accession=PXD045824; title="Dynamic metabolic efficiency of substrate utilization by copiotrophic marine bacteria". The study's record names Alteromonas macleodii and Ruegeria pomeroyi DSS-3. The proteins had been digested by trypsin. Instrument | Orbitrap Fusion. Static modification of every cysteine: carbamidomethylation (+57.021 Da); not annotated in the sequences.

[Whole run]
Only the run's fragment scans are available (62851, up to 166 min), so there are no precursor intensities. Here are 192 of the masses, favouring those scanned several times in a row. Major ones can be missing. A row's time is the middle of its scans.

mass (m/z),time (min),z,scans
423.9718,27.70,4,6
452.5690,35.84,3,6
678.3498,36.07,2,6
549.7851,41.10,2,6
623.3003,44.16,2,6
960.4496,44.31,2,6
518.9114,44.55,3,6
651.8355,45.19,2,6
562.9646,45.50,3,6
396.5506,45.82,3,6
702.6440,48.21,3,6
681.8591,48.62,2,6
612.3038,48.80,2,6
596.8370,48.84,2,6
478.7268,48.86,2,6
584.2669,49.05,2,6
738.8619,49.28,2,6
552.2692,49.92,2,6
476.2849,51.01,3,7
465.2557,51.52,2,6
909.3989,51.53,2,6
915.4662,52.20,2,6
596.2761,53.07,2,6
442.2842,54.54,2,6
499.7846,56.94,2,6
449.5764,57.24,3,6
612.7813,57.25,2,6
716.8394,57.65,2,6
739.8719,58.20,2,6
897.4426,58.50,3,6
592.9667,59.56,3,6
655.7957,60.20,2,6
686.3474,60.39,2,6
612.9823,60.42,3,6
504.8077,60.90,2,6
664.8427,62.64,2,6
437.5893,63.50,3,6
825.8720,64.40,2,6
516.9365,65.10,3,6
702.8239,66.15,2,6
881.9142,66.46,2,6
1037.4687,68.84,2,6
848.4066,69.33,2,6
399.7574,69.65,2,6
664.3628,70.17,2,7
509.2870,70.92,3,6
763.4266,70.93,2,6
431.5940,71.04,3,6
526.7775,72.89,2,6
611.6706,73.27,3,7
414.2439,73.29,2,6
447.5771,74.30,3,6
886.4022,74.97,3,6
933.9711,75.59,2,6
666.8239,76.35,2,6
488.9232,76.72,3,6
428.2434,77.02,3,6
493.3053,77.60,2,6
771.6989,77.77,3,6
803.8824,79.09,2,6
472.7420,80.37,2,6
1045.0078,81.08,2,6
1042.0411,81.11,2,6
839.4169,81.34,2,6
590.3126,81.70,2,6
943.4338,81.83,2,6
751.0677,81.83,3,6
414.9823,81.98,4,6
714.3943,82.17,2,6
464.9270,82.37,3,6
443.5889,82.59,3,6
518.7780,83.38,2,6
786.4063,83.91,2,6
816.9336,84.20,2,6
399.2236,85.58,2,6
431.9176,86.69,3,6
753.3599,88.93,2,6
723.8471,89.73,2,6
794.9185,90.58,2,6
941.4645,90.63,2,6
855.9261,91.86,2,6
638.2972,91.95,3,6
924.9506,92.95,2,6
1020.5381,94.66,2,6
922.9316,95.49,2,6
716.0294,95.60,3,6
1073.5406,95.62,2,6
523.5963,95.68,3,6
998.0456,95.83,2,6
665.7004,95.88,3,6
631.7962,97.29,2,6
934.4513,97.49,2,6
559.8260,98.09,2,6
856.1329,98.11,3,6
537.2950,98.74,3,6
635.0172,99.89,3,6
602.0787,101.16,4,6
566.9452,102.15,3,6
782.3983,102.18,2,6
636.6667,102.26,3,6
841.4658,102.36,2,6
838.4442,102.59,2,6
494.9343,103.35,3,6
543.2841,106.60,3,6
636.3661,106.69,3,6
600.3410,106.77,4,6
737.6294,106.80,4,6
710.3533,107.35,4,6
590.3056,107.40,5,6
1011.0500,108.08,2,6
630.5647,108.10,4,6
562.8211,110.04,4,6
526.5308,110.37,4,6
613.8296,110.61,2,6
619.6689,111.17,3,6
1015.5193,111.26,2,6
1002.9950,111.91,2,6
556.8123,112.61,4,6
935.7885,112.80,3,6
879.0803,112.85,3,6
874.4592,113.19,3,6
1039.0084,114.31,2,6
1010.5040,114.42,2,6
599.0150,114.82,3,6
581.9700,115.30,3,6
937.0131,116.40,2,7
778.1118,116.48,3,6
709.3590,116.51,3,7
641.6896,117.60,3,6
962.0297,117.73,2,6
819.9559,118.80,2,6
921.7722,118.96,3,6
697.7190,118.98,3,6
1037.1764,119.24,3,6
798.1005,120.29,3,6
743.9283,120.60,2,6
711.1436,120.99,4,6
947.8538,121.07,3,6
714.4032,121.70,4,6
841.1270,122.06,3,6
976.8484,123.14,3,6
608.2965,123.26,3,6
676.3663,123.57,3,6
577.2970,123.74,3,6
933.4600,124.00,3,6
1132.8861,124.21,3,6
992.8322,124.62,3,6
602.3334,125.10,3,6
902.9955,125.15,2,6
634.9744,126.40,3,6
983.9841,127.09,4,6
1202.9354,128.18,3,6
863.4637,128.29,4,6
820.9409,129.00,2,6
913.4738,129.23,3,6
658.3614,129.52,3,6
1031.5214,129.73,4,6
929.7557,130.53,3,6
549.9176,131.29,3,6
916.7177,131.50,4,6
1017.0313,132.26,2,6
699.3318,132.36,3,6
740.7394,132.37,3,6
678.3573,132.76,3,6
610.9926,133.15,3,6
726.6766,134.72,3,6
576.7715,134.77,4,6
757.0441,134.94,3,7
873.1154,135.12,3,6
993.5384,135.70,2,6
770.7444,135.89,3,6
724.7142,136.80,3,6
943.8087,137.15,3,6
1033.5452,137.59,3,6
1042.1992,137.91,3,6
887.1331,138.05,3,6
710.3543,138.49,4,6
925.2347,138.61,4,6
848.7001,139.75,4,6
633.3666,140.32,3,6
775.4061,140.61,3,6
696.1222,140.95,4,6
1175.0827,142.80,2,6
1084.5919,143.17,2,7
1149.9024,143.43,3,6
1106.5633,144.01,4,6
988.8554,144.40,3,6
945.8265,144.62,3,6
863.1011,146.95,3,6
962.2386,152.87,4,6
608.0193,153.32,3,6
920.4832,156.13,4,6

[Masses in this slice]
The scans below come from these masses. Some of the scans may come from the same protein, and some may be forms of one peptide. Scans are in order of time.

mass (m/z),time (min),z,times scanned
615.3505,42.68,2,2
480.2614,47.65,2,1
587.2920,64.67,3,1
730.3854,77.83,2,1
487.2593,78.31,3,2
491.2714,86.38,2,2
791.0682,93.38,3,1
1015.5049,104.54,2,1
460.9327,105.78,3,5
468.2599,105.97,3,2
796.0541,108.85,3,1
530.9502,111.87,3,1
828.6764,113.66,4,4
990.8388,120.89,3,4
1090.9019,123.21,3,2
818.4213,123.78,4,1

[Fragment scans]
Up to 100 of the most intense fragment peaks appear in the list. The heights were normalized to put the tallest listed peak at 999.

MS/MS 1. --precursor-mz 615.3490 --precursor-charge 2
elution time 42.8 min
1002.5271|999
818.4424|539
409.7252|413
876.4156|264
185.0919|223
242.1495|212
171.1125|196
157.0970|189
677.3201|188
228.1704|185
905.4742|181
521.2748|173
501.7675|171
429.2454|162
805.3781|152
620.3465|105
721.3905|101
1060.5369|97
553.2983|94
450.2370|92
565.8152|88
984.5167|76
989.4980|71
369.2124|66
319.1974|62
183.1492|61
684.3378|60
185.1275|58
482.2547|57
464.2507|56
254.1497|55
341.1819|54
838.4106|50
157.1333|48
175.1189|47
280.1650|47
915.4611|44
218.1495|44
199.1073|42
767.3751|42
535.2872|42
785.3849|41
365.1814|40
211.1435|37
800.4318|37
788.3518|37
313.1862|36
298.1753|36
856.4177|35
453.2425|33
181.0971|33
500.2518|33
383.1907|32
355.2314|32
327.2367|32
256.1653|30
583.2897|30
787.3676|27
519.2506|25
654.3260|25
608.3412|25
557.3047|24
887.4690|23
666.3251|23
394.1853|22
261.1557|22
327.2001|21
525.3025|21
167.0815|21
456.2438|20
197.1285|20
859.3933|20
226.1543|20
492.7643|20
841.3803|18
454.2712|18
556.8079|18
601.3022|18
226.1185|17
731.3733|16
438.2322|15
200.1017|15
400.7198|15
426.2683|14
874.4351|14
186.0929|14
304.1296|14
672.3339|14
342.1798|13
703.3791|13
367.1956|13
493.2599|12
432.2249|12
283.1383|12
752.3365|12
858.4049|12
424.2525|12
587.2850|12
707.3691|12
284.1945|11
Sequence: VKPSPTVAMTAK (secure)
Peak assignments:
218.1495 y2
319.1974 y3
450.2370 y4
521.2748 y5
620.3465 y6
721.3905 y7
818.4424 y8
409.7252 y8++
905.4742 y9
453.2425 y9++
1002.5271 y10
501.7675 y10++
565.8152 y11++
228.1704 b2
432.2249 y4-H2O
703.3791 y7-H2O
800.4318 y8-H2O
400.7198 y8-H2O++
887.4690 y9-H2O
984.5167 y10-H2O
492.7643 y10-H2O++
556.8079 y11-H2O++
557.3047 y11-NH3++
211.1435 b2-NH3
157.0970 internal PS-CO
167.0815 internal PS-H2O
181.0971 internal PT-H2O
185.0919 internal PS
199.1073 internal PT
226.1543 internal KP
280.1650 internal PTV-H2O
298.1753 internal PTV
304.1296 internal AMT
313.1862 internal KPS
369.2124 internal PTVA
383.1907 internal PSPT
500.2518 internal PTVAM
553.2983 internal PSPTVA
601.3022 internal PTVAMT
186.0929 internal PS isotope
Probably co-isolated: AVALAQGTTNER (2+, m/z 615.82): b2 171.1125, y1 175.1189, b3 242.1495, b4 355.2314, b5 426.2683, y4 519.2506, y6 677.3201, y7 805.3781, y8 876.4156, y9 989.4980, y10 1060.5369

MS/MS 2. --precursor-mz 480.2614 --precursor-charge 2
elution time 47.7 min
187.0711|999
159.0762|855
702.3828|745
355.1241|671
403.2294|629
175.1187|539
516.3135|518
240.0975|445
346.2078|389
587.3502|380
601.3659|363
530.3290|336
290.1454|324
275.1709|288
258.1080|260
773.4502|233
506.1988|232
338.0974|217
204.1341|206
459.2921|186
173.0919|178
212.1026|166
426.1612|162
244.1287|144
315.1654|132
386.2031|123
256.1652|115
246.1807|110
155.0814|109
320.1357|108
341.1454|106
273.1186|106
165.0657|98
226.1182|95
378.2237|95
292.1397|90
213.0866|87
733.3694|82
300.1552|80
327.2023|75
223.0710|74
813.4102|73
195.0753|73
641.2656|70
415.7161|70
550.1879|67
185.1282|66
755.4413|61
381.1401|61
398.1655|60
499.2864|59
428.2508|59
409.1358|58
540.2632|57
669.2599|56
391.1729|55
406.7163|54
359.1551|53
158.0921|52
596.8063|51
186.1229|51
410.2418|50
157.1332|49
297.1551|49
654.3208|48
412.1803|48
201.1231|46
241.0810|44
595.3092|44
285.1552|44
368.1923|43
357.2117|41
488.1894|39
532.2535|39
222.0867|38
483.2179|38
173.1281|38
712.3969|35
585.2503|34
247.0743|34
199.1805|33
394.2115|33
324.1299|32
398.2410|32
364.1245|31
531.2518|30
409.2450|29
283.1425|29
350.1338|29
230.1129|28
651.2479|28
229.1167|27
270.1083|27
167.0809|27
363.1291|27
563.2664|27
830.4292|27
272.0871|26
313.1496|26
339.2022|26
Sequence: DAATAAIAAGK (secure)
Peak assignments:
204.1341 y2
275.1709 y3
346.2078 y4
459.2921 y5
530.3290 y6
601.3659 y7
773.4502 y9
187.0711 b2
258.1080 b3
359.1551 b4
813.4102 b10
186.1229 y2-H2O
755.4413 y9-H2O
378.2237 y9-H2O++
240.0975 b3-H2O
341.1454 b4-H2O
412.1803 b5-H2O
483.2179 b6-H2O
159.0762 a2
230.1129 a3
244.1287 internal AAT
256.1652 internal AAI
315.1654 internal AATA
327.2023 internal AAIA
357.2117 internal TAAI
Probably co-isolated: GAPGLSDDVK (2+, m/z 479.75): b3 226.1182, y2 246.1807, y5 563.2664, y7 733.3694, y8 830.4292

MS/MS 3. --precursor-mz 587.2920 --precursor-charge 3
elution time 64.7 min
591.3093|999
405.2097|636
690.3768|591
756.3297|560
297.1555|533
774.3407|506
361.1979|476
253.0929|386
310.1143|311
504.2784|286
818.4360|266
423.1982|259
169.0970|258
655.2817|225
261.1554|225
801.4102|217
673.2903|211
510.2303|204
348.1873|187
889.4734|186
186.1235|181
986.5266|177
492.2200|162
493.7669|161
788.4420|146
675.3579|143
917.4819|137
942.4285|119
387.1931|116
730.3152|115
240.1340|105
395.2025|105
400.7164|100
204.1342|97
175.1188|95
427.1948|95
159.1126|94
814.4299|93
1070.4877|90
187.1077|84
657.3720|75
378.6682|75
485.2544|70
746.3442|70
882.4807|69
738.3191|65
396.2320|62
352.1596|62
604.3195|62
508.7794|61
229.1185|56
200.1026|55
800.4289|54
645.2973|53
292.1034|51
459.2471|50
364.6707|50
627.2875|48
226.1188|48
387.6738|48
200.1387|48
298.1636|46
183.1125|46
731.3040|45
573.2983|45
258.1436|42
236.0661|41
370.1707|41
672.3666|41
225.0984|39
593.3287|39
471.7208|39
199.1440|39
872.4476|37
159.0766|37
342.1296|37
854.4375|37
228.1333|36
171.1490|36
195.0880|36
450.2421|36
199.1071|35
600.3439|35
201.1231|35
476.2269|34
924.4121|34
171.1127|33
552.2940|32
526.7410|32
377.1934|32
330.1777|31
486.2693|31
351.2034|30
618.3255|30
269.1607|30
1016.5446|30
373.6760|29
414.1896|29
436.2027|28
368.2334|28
Sequence: DHGLSYTPAQVSVGSGGK (secure)
Peak assignments:
204.1342 y2
261.1554 y3
348.1873 y4
405.2097 y5
504.2784 y6
591.3093 y7
690.3768 y8
818.4360 y9
889.4734 y10
986.5266 y11
493.7669 y11++
253.0929 b2
310.1143 b3
423.1982 b4
510.2303 b5
673.2903 b6
774.3407 b7
387.6738 b7++
436.2027 b8++
942.4285 b9
471.7208 b9++
1070.4877 b10
186.1235 y2-H2O
187.1077 y2-NH3
330.1777 y4-H2O
486.2693 y6-H2O
573.2983 y7-H2O
672.3666 y8-H2O
800.4289 y9-H2O
801.4102 y9-NH3
400.7164 y9-H2O++
872.4476 y10-NH3
485.2544 y11-NH3++
292.1034 b3-H2O
492.2200 b5-H2O
655.2817 b6-H2O
756.3297 b7-H2O
378.6682 b7-H2O++
427.1948 b8-H2O++
924.4121 b9-H2O
526.7410 b10-H2O++
225.0984 a2
395.2025 a4
645.2973 a6
746.3442 a7
169.0970 internal PA
171.1127 internal GL
183.1125 internal LS-H2O
195.0880 internal HG
199.1071 internal TP
200.1026 internal AQ
200.1387 internal QV-CO
201.1231 internal LS
228.1333 internal QV
240.1340 internal GLS-H2O
258.1436 internal GLS
297.1555 internal PAQ

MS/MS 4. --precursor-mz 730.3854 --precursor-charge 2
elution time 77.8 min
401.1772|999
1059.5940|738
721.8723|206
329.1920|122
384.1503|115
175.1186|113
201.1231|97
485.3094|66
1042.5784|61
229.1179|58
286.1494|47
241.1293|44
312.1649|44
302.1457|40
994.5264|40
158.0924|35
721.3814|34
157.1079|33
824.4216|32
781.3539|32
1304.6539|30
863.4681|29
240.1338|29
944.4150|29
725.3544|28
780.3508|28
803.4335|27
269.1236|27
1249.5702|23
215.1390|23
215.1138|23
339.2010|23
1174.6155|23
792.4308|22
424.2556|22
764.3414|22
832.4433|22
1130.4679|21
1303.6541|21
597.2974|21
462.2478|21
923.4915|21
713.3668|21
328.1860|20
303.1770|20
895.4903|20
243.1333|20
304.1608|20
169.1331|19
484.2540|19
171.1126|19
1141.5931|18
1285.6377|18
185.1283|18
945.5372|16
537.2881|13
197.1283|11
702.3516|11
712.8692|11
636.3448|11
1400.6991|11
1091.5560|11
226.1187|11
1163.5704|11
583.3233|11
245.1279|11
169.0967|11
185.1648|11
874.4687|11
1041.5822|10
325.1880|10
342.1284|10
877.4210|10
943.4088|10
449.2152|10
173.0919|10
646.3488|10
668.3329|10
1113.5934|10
Sequence: REDPVAGVVAFSGR (secure)
Peak assignments:
175.1186 y1
636.3448 y6
792.4308 y8
863.4681 y9
1059.5940 y11
1174.6155 y12
1303.6541 y13
286.1494 b2
401.1772 b3
597.2974 b5
668.3329 b6
725.3544 b7
824.4216 b8
923.4915 b9
462.2478 b9++
994.5264 b10
1141.5931 b11
1285.6377 b13
157.1079 y1-H2O
158.0924 y1-NH3
215.1138 y2-NH3
302.1457 y3-NH3
449.2152 y4-NH3
1041.5822 y11-H2O
269.1236 b2-NH3
384.1503 b3-NH3
895.4903 a9
1113.5934 a11
721.3814 parent-H2O++
721.8723 parent-NH3++
169.1331 internal PV-CO
171.1126 internal VA
197.1283 internal PV
325.1880 internal PVAG
342.1284 internal EDP
424.2556 internal PVAGV
1304.6539 y13 isotope

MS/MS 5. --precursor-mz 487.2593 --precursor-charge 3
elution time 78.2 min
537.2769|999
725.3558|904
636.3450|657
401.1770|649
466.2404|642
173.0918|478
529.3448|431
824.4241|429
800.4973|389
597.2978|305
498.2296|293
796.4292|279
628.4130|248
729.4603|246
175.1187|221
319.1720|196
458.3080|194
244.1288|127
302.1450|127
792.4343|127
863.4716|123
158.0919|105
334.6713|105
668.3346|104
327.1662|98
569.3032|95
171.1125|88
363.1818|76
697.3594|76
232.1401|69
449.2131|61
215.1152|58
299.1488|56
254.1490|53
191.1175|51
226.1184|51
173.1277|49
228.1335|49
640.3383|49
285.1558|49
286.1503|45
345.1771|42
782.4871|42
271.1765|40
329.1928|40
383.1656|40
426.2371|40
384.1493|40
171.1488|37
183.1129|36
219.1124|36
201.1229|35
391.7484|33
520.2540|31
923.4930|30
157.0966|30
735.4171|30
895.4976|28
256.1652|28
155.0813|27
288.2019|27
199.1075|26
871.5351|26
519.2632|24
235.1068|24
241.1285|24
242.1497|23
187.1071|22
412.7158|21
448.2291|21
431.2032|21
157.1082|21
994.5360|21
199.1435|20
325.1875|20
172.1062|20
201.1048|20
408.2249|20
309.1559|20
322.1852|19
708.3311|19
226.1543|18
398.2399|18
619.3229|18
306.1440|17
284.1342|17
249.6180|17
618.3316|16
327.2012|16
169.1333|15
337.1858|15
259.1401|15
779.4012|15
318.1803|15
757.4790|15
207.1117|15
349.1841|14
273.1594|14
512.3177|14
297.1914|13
Same neutral mass as scan 4, at another charge and at about the same time. The peaks in common include scan 4's b7, b8, b9, b10, y1, y6, y8 and y9.
Sequence: REDPVAGVVAFSGR (secure)
Peak assignments:
175.1187 y1
232.1401 y2
319.1720 y3
466.2404 y4
537.2769 y5
636.3450 y6
735.4171 y7
792.4343 y8
863.4716 y9
286.1503 b2
401.1770 b3
498.2296 b4
249.6180 b4++
597.2978 b5
299.1488 b5++
668.3346 b6
334.6713 b6++
725.3558 b7
363.1818 b7++
824.4241 b8
412.7158 b8++
923.4930 b9
994.5360 b10
157.1082 y1-H2O
158.0919 y1-NH3
215.1152 y2-NH3
302.1450 y3-NH3
448.2291 y4-H2O
449.2131 y4-NH3
519.2632 y5-H2O
520.2540 y5-NH3
618.3316 y6-H2O
619.3229 y6-NH3
383.1656 b3-H2O
384.1493 b3-NH3
708.3311 b7-NH3
569.3032 a5
640.3383 a6
697.3594 a7
796.4292 a8
895.4976 a9
157.0966 internal GV
171.1125 internal VA
171.1488 internal VV-CO
191.1175 internal AF-CO
199.1435 internal VV
207.1117 internal FS-CO
219.1124 internal AF
228.1335 internal VAG
235.1068 internal FS
256.1652 internal GVV
306.1440 internal AFS
318.1803 internal VAF
325.1875 internal PVAG
327.2012 internal VAGV
Probably co-isolated: TAATVAGLLR (2+, m/z 486.80): b2 173.0918, b3 244.1288, y2 288.2019, b4 345.1771, y4 458.3080, y5 529.3448, y6 628.4130, y7 729.4603, y8 800.4973, y9 871.5351

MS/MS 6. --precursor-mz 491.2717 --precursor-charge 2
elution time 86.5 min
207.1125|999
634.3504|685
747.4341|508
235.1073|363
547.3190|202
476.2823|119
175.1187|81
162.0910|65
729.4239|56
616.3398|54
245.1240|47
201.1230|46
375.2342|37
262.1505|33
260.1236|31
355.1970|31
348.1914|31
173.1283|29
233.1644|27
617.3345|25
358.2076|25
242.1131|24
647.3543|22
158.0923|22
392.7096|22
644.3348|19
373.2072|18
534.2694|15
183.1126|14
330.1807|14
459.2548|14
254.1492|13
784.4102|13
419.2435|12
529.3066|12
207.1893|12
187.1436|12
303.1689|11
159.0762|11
Sequence: SFLSATLSR (secure)
Peak assignments:
175.1187 y1
262.1505 y2
375.2342 y3
476.2823 y4
547.3190 y5
634.3504 y6
747.4341 y7
235.1073 b2
348.1914 b3
158.0923 y1-NH3
245.1240 y2-NH3
358.2076 y3-NH3
459.2548 y4-NH3
529.3066 y5-H2O
616.3398 y6-H2O
729.4239 y7-H2O
330.1807 b3-H2O
207.1125 a2
159.0762 internal SA
173.1283 internal LS-CO
183.1126 internal LS-H2O
201.1230 internal LS
242.1131 internal SAT-H2O
260.1236 internal SAT
373.2072 internal LSAT

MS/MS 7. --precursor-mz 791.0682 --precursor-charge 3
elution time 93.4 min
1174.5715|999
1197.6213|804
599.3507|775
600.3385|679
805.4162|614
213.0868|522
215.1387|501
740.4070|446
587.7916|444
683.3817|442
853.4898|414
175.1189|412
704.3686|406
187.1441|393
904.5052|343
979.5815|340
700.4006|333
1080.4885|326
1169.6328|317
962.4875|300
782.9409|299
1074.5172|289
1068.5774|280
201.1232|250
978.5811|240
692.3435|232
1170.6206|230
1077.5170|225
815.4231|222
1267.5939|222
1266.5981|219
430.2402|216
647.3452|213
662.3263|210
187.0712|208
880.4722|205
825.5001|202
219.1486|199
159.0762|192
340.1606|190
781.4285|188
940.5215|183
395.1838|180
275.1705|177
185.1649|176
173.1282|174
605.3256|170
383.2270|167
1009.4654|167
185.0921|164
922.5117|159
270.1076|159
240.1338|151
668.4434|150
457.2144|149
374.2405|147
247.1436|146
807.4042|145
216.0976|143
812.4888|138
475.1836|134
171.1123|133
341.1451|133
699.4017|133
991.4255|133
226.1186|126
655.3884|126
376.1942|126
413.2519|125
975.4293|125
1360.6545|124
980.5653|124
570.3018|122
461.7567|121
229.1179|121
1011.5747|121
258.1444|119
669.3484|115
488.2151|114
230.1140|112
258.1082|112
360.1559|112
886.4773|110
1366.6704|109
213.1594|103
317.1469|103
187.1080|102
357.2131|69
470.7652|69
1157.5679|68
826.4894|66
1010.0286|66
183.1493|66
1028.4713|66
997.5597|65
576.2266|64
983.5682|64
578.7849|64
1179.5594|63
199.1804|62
Sequence: AGGRDIIGLSAGEPDFDTPQNIK (secure)
Peak assignments:
374.2405 y3
599.3507 y5
700.4006 y6
815.4231 y7
962.4875 y8
1077.5170 y9
1174.5715 y10
587.7916 y10++
1360.6545 y12
457.2144 b5
570.3018 b6
683.3817 b7
740.4070 b8
853.4898 b9
940.5215 b10
470.7652 b10++
1011.5747 b11
1068.5774 b12
1197.6213 b13
357.2131 y3-NH3
578.7849 y10-H2O++
807.4042 y15-H2O++
922.5117 b10-H2O
461.7567 b10-H2O++
655.3884 a7
825.5001 a9
983.5682 a11
1169.6328 a13
216.0976 internal SAG
240.1338 internal GLS-H2O
258.1082 internal AGE
258.1444 internal GLS
340.1606 internal PQN
360.1559 internal PDF
475.1836 internal PDFD
576.2266 internal PDFDT

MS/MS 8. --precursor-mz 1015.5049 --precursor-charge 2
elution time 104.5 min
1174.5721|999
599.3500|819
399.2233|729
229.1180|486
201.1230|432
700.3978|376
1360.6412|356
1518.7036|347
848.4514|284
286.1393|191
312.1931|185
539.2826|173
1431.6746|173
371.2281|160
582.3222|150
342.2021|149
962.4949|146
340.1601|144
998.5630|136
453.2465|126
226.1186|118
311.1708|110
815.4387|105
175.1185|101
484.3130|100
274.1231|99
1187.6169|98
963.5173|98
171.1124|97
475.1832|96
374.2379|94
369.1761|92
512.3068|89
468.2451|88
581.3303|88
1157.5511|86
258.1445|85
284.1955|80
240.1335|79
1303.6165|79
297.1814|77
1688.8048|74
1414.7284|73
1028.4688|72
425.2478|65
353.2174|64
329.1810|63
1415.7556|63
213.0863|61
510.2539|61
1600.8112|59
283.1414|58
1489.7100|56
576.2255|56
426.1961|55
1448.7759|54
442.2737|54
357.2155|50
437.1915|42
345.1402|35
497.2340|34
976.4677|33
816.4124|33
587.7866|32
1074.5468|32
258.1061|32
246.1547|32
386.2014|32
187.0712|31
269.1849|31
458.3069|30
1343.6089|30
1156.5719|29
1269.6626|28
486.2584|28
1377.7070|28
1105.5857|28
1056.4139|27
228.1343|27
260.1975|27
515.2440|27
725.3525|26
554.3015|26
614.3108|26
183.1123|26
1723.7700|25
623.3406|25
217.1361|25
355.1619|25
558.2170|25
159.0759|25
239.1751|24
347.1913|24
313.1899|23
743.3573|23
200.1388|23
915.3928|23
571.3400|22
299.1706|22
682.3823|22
Relative to scan 7, the neutral mass is about 341.19 Da lighter. Shared peaks include that scan's y3, y6, y8, y10, y10++ and y12. Shifted by that mass: that scan's b6 to 229.1180 (b2 here), b7 to 342.2021 (b3 here), b8 to 399.2233 (b4 here), b9 to 512.3068 (b5 here).
Sequence: DIIGLSAGEPDFDTPQNIK (secure)
Peak assignments:
260.1975 y2
374.2379 y3
700.3978 y6
962.4949 y8
1174.5721 y10
587.7866 y10++
1303.6165 y11
1360.6412 y12
1518.7036 y14
1688.8048 y16
229.1180 b2
342.2021 b3
399.2233 b4
512.3068 b5
1431.6746 b14
357.2155 y3-NH3
582.3222 y5-NH3
682.3823 y6-H2O
1156.5719 y10-H2O
1157.5511 y10-NH3
1343.6089 y12-NH3
581.3303 b6-H2O
201.1230 a2
371.2281 a4
484.3130 a5
159.0759 internal SA
171.1124 internal IG
187.0712 internal GE
200.1388 internal NI-CO
213.0863 internal PD
226.1186 internal PQ
228.1343 internal NI
240.1335 internal GLS-H2O
258.1061 internal AGE
258.1445 internal GLS
284.1955 internal IIG
329.1810 internal GLSA
340.1601 internal PQN
345.1402 internal SAGE
355.1619 internal AGEP
453.2465 internal PQNI
475.1832 internal PDFD
576.2255 internal PDFDT
Probably co-isolated: LCYFANSAGSIPGALYAEK (2+, m/z 1016.50): b2 274.1231, y3 347.1913, y4 510.2539, y5 623.3406, y8 848.4514, y11 1105.5857, y14 1377.7070

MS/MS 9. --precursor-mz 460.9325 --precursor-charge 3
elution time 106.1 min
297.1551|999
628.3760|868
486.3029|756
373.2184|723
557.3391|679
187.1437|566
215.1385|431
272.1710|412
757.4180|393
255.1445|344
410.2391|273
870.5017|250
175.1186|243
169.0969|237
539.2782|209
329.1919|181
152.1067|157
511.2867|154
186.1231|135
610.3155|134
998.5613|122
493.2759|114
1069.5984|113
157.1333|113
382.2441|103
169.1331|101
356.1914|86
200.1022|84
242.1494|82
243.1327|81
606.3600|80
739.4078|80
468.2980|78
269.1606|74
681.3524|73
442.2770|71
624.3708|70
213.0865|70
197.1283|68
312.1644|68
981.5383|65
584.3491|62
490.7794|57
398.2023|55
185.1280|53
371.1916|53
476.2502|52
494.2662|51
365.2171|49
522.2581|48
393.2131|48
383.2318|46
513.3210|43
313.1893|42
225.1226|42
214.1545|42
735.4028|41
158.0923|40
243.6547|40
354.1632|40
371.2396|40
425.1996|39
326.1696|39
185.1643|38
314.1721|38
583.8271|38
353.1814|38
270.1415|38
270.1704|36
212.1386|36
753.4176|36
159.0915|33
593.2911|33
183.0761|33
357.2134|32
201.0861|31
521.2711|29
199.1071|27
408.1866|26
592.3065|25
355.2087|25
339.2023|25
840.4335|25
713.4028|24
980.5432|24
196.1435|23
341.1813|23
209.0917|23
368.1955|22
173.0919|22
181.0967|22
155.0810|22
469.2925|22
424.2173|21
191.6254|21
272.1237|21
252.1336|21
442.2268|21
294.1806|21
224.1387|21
Sequence: LTPAQLEAAITPR (secure)
Peak assignments:
175.1186 y1
272.1710 y2
373.2184 y3
486.3029 y4
243.6547 y4++
557.3391 y5
628.3760 y6
757.4180 y7
870.5017 y8
998.5613 y9
1069.5984 y10
583.8271 y11++
215.1385 b2
383.2318 b4
511.2867 b5
624.3708 b6
753.4176 b7
158.0923 y1-NH3
255.1445 y2-NH3
355.2087 y3-H2O
356.1914 y3-NH3
270.1704 y5-H2O++
739.4078 y7-H2O
980.5432 y9-H2O
981.5383 y9-NH3
490.7794 y9-H2O++
197.1283 b2-H2O
294.1806 b3-H2O
365.2171 b4-H2O
493.2759 b5-H2O
606.3600 b6-H2O
735.4028 b7-H2O
187.1437 a2
157.1333 internal AI-CO
169.0969 internal PA
173.0919 internal EA-CO
181.0967 internal TP-H2O
183.0761 internal EA-H2O
185.1280 internal AI
199.1071 internal TP
200.1022 internal AQ
201.0861 internal EA
214.1545 internal QL-CO
225.1226 internal LE-H2O
242.1494 internal QL
243.1327 internal LE
272.1237 internal EAA
297.1551 internal PAQ
314.1721 internal LEA
353.1814 internal QLE-H2O
357.2134 internal AAIT
371.1916 internal QLE
398.2023 internal TPAQ
410.2391 internal PAQL
442.2268 internal AQLE
539.2782 internal PAQLE
610.3155 internal PAQLEA

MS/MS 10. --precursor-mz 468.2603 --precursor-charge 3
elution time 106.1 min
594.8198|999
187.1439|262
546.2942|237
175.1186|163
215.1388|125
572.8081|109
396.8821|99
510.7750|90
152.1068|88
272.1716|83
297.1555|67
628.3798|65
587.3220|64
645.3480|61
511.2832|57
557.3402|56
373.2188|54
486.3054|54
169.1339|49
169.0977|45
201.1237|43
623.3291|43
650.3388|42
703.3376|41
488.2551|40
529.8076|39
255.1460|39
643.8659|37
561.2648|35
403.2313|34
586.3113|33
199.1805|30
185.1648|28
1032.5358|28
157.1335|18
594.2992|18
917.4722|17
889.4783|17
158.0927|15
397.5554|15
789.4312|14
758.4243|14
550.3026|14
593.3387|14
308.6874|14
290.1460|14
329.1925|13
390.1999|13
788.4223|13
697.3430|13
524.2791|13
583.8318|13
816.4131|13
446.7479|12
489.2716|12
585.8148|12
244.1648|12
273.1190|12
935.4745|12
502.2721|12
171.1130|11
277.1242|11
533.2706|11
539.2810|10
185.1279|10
Compared with scan 9, the neutral mass is about 21.98 Da heavier. Recurring here: scan 9's b2, b5, y1, y2, y3, y4, y5 and y6. Shifted by that mass, divided by the ion's charge: scan 9's y11++ to 594.8198.
Sequence: LTPAQLEAAITPR + a sodium ion in place of a proton (+21.982 Da) (site open) (probable)
Peak assignments:
175.1186 y1
272.1716 y2
373.2188 y3
486.3054 y4
557.3402 y5
628.3798 y6
390.1999 y7++
446.7479 y8++
510.7750 y9++
546.2942 y10++
594.8198 y11++
396.8821 y11+++
645.3480 y12++
215.1388 b2
511.2832 b5
917.4722 b9
158.0927 y1-NH3
255.1460 y2-NH3
585.8148 y11-H2O++
586.3113 y11-NH3++
187.1439 a2
889.4783 a9
157.1335 internal AI-CO
169.0977 internal PA
185.1279 internal AI
297.1555 internal PAQ
561.2648 internal PAQLE[+21.9819]

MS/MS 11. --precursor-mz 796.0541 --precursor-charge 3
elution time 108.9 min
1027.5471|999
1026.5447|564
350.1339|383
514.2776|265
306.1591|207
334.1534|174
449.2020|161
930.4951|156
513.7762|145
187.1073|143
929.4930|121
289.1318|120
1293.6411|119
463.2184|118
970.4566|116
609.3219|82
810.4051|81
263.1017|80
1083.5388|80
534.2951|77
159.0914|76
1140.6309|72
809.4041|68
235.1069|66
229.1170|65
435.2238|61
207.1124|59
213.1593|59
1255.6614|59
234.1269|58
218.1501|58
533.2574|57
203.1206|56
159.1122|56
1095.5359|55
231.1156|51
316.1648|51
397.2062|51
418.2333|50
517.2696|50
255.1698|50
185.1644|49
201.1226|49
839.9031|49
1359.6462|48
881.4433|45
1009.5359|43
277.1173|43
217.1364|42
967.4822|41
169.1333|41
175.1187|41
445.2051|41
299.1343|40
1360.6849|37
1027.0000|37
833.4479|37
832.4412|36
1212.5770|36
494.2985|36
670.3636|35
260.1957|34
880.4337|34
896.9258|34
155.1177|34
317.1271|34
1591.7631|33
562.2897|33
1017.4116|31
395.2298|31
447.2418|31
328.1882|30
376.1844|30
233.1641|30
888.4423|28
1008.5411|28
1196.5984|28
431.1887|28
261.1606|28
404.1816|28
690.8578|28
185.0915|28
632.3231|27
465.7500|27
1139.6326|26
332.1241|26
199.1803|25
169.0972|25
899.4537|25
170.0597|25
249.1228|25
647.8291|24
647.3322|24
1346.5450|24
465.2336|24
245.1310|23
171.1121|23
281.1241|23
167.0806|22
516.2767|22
Sequence: WFIFNSPSNPTGAGYSRDELK (probable)
Peak assignments:
260.1957 y2
967.4822 y8
1095.5359 y10
1196.5984 y11
1293.6411 y12
647.3322 y12++
1591.7631 y15
839.9031 y16++
896.9258 y17++
970.4566 y18++
1027.0000 y19++
334.1534 b2
447.2418 b3
306.1591 a2
159.0914 imm. W
647.8291 y12++ isotope

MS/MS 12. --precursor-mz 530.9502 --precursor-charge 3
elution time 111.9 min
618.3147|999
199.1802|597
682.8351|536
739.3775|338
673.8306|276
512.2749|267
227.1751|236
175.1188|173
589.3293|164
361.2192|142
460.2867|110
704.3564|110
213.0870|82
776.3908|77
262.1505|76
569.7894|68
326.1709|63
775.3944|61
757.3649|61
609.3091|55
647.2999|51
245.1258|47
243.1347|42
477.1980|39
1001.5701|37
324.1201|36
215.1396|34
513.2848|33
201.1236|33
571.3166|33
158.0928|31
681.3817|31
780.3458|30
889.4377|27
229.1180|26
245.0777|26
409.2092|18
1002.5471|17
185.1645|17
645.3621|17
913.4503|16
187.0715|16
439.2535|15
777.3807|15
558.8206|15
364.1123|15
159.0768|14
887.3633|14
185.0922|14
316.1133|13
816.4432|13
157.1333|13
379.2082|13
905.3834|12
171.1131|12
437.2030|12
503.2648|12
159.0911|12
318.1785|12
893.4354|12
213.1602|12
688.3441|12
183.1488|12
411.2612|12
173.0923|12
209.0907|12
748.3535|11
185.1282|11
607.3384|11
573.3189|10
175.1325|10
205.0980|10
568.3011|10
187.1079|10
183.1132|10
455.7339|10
Sequence: unidentified

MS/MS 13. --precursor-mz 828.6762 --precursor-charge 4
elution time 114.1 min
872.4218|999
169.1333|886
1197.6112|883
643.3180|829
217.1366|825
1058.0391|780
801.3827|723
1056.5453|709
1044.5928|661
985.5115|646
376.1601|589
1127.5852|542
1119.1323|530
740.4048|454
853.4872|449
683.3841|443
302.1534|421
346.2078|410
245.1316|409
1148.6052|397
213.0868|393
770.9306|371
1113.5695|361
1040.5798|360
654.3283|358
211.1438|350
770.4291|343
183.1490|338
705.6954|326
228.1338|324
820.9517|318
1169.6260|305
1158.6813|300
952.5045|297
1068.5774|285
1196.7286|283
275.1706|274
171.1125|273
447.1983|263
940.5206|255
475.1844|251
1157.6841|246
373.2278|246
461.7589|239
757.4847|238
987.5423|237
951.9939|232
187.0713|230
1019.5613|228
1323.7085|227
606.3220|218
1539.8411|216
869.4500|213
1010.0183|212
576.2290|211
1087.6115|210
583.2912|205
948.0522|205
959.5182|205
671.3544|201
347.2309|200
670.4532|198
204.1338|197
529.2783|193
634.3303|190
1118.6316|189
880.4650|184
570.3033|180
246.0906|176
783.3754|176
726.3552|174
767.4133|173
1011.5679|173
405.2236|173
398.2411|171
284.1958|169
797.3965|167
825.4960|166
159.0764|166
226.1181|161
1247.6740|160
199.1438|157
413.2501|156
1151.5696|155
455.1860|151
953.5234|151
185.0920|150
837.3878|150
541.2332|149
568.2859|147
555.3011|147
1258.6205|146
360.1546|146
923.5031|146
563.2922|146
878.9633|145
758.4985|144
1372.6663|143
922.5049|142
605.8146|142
Relative to scan 7, this peptide measures about 940.49 Da heavier. The peaks in common include that scan's b6, b7, b8, b9, b10, b11, b12 and b13. Moved by the same mass, divided by the ion's charge: scan 7's y5 to 1539.8411 (y16 here), y10++ to 1058.0391 (y21++ here).
Sequence: AGGRDIIGLSAGEPDFDTPQNIKDAATAAIAAGK (secure)
Peak assignments:
204.1338 y2
275.1706 y3
346.2078 y4
959.5182 y11
1087.6115 y12
1539.8411 y16
770.4291 y16++
820.9517 y17++
951.9939 y19++
1058.0391 y21++
705.6954 y21+++
952.5045 y29+++
570.3033 b6
683.3841 b7
740.4048 b8
853.4872 b9
940.5206 b10
1011.5679 b11
1068.5774 b12
1197.6112 b13
869.4500 y18-H2O++
922.5049 b10-H2O
923.5031 b10-NH3
461.7589 b10-H2O++
825.4960 a9
1040.5798 a12
1169.6260 a13
284.1958 internal IIG
360.1546 internal PDF
475.1844 internal PDFD
576.2290 internal PDFDT
770.9306 y16++ isotope
Probably co-isolated: LMGVADQRIEPIIGTESPLLTVK (3+, m/z 827.46): b2 245.1316, b3 302.1534, y3 347.2309, y6 670.4532, y7 757.4847, y10 1044.5928, b10 1113.5695, y11 1157.6841, b12 1323.7085

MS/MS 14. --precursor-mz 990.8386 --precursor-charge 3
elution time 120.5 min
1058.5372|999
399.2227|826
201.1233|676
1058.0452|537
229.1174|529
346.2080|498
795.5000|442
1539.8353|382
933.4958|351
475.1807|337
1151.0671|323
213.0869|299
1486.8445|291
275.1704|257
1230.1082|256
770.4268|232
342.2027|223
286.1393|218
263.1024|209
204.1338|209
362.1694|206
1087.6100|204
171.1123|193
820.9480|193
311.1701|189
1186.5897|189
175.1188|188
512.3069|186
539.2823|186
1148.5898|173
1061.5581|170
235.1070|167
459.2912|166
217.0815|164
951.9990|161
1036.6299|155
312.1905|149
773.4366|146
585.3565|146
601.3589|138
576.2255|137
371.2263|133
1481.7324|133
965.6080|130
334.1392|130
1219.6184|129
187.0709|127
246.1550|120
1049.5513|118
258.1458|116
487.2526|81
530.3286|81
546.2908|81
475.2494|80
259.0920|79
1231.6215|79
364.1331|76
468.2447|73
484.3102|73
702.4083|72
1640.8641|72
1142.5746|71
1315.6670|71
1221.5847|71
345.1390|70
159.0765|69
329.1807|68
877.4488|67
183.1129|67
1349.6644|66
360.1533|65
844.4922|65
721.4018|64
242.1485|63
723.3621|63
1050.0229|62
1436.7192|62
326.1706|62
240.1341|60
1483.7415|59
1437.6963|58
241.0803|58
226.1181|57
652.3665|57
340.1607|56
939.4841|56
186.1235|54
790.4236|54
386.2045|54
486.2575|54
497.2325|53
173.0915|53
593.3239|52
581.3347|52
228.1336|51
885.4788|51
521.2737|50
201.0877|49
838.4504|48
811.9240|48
Relative to scan 13, the neutral mass is about 341.18 Da lighter. The peaks in common include that scan's y3, y4, y12, y16, y16++, y17++, y19++ and y21++. Moved by the same mass: scan 13's b6 to 229.1174 (b2 here), b7 to 342.2027 (b3 here), b8 to 399.2227 (b4 here), b9 to 512.3069 (b5 here).
Sequence: DIIGLSAGEPDFDTPQNIKDAATAAIAAGK (secure)
Peak assignments:
204.1338 y2
275.1704 y3
346.2080 y4
459.2912 y5
530.3286 y6
601.3589 y7
702.4083 y8
844.4922 y10
1087.6100 y12
1539.8353 y16
770.4268 y16++
820.9480 y17++
951.9990 y19++
1058.0452 y21++
1151.0671 y23++
1186.5897 y24++
1230.1082 y25++
229.1174 b2
342.2027 b3
399.2227 b4
512.3069 b5
186.1235 y2-H2O
258.1458 y3-NH3
329.1807 y4-NH3
1221.5847 y25-NH3++
581.3347 b6-H2O
652.3665 b7-H2O
201.1233 a2
371.2263 a4
484.3102 a5
159.0765 internal SA
171.1123 internal IG
173.0915 internal AT
187.0709 internal GE
213.0869 internal PD
217.0815 internal DT
226.1181 internal PQ
228.1336 internal NI
235.1070 internal DF-CO
263.1024 internal DF
340.1607 internal PQN
345.1390 internal SAGE
360.1533 internal PDF
386.2045 internal KDAA
475.1807 internal PDFD
576.2255 internal PDFDT

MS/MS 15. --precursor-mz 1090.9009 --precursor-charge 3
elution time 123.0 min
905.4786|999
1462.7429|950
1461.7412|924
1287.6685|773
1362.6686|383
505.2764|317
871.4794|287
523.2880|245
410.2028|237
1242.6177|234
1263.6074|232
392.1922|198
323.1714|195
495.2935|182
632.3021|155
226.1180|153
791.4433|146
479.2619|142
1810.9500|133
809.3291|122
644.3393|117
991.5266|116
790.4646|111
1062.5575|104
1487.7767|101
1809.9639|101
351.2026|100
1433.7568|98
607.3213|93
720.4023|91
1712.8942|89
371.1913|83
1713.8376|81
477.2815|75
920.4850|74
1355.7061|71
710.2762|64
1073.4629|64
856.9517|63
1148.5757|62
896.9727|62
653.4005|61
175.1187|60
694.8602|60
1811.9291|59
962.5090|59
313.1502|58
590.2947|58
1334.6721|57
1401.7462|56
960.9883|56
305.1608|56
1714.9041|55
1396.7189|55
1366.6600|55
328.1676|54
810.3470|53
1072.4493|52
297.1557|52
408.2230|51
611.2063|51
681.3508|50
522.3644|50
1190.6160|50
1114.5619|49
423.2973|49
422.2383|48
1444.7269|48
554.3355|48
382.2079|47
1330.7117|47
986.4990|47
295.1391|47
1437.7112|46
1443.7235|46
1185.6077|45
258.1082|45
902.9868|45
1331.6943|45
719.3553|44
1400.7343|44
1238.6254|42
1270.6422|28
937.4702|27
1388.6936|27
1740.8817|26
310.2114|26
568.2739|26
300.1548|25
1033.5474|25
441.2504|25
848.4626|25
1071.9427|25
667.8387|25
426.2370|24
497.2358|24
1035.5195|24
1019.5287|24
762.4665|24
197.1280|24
Sequence: MPVLLVHGDADDVVPPQSLPQAAEALQGAGFK (secure)
Peak assignments:
351.2026 y3
422.2383 y4
479.2619 y5
607.3213 y6
720.4023 y7
791.4433 y8
920.4850 y9
991.5266 y10
1062.5575 y11
1190.6160 y12
1287.6685 y13
644.3393 y13++
1400.7343 y14
1487.7767 y15
1712.8942 y17
856.9517 y17++
1809.9639 y18
905.4786 y18++
328.1676 b3
441.2504 b4
554.3355 b5
653.4005 b6
790.4646 b7
962.5090 b9
1033.5474 b10
1148.5757 b11
1263.6074 b12
632.3021 b12++
1362.6686 b13
1461.7412 b14
1396.7189 b27++
590.2947 y6-NH3
1270.6422 y13-NH3
896.9727 y18-NH3++
1443.7235 b14-H2O
762.4665 a7
1334.6721 a13
197.1280 internal PV
226.1180 internal PQ
295.1391 internal PQS-H2O
297.1557 internal PQA
310.2114 internal PVL
313.1502 internal PQS
323.1714 internal PPQ
410.2028 internal PPQS
423.2973 internal PVLL
426.2370 internal PQSL
497.2358 internal PQAAE
522.3644 internal PVLLV
523.2880 internal PPQSL
568.2739 internal PQAAEA
1401.7462 y14 isotope
1444.7269 b14-H2O isotope
1462.7429 b14 isotope

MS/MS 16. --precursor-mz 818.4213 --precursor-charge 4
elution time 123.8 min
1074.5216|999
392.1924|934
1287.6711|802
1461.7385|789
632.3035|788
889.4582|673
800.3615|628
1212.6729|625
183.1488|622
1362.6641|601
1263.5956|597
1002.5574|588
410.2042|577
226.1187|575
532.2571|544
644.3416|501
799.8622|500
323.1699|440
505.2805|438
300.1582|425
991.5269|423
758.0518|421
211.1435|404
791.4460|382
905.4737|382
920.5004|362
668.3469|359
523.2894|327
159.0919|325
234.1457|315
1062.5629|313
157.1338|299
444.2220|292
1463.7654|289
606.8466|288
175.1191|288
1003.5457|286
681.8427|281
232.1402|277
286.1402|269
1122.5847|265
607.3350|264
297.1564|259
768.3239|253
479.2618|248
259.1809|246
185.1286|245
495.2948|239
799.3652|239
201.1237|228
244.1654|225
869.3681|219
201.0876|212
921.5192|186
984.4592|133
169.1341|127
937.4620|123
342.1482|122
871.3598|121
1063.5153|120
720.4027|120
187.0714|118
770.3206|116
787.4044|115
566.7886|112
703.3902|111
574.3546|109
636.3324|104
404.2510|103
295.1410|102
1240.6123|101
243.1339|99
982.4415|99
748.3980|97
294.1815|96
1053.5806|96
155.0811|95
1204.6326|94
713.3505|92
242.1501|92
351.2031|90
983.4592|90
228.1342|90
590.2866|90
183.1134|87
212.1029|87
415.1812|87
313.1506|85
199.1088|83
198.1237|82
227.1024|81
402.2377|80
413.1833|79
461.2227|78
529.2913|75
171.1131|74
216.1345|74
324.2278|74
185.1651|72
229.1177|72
Same neutral mass as scan 15, in a different charge state. Recurring here: scan 15's y7, y8, y9, y10, y11, y13, y13++ and y18++.
Sequence: MPVLLVHGDADDVVPPQSLPQAAEALQGAGFK (probable)
Peak assignments:
294.1815 y2
351.2031 y3
479.2618 y5
720.4027 y7
791.4460 y8
920.5004 y9
991.5269 y10
1062.5629 y11
1287.6711 y13
644.3416 y13++
905.4737 y18++
1263.5956 b12
632.3035 b12++
1362.6641 b13
681.8427 b13++
1461.7385 b14
1240.6123 b24++
590.2866 y6-NH3
703.3902 y7-NH3
1463.7654 y29-NH3++
295.1410 internal PQS-H2O
297.1564 internal PQA
313.1506 internal PQS
323.1699 internal PPQ
410.2042 internal PPQS
523.2894 internal PPQSL
Probably co-isolated: GDIESFAGTSAGFPIIADEGLAVSK (3+, m/z 818.08): y2 234.1457, b3 286.1402, y4 404.2510, b4 415.1812, y6 574.3546, y9 889.4582

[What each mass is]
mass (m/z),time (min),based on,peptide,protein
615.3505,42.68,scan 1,VKPSPTVAMTAK,aspC-2
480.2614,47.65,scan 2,DAATAAIAAGK,aspC-2
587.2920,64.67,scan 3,DHGLSYTPAQVSVGSGGK,aspC-2
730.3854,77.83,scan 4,REDPVAGVVAFSGR,Phospholipase/carboxylesterase family protein (Q5LRK1)
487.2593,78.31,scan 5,REDPVAGVVAFSGR,Phospholipase/carboxylesterase family protein (Q5LRK1)
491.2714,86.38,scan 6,SFLSATLSR,aspC-2
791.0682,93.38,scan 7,AGGRDIIGLSAGEPDFDTPQNIK,aspC-2
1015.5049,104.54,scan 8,DIIGLSAGEPDFDTPQNIK,aspC-2
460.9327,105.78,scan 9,LTPAQLEAAITPR,aspC-2
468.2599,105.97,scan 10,"LTPAQLEAAITPR and a sodium ion in place of a proton (+21.982 Da), position not fixed by the fragments",aspC-2
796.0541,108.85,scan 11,WFIFNSPSNPTGAGYSRDELK,aspC-2
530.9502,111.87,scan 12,not assigned,-
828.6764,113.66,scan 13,AGGRDIIGLSAGEPDFDTPQNIKDAATAAIAAGK,aspC-2
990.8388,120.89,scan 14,DIIGLSAGEPDFDTPQNIKDAATAAIAAGK,aspC-2
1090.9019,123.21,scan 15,MPVLLVHGDADDVVPPQSLPQAAEALQGAGFK,Phospholipase/carboxylesterase family protein (Q5LRK1)
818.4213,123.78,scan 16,MPVLLVHGDADDVVPPQSLPQAAEALQGAGFK,Phospholipase/carboxylesterase family protein (Q5LRK1)

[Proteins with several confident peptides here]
- Scans 1, 2, 3, 6, 7, 8, 9, 10, 11, 13 and 14: 10 peptides of Aminotransferase (aspC-2, Q5LTZ6). These scans cover residues 2-22, 28-61, 84-101, 152-164 and 167-187 of its 400 residues.
- Scans 4, 5, 15 and 16: 2 peptides of Phospholipase/carboxylesterase family protein (SPO2126, Q5LRK1). These scans cover residues 130-143 and 158-189 of its 221 residues.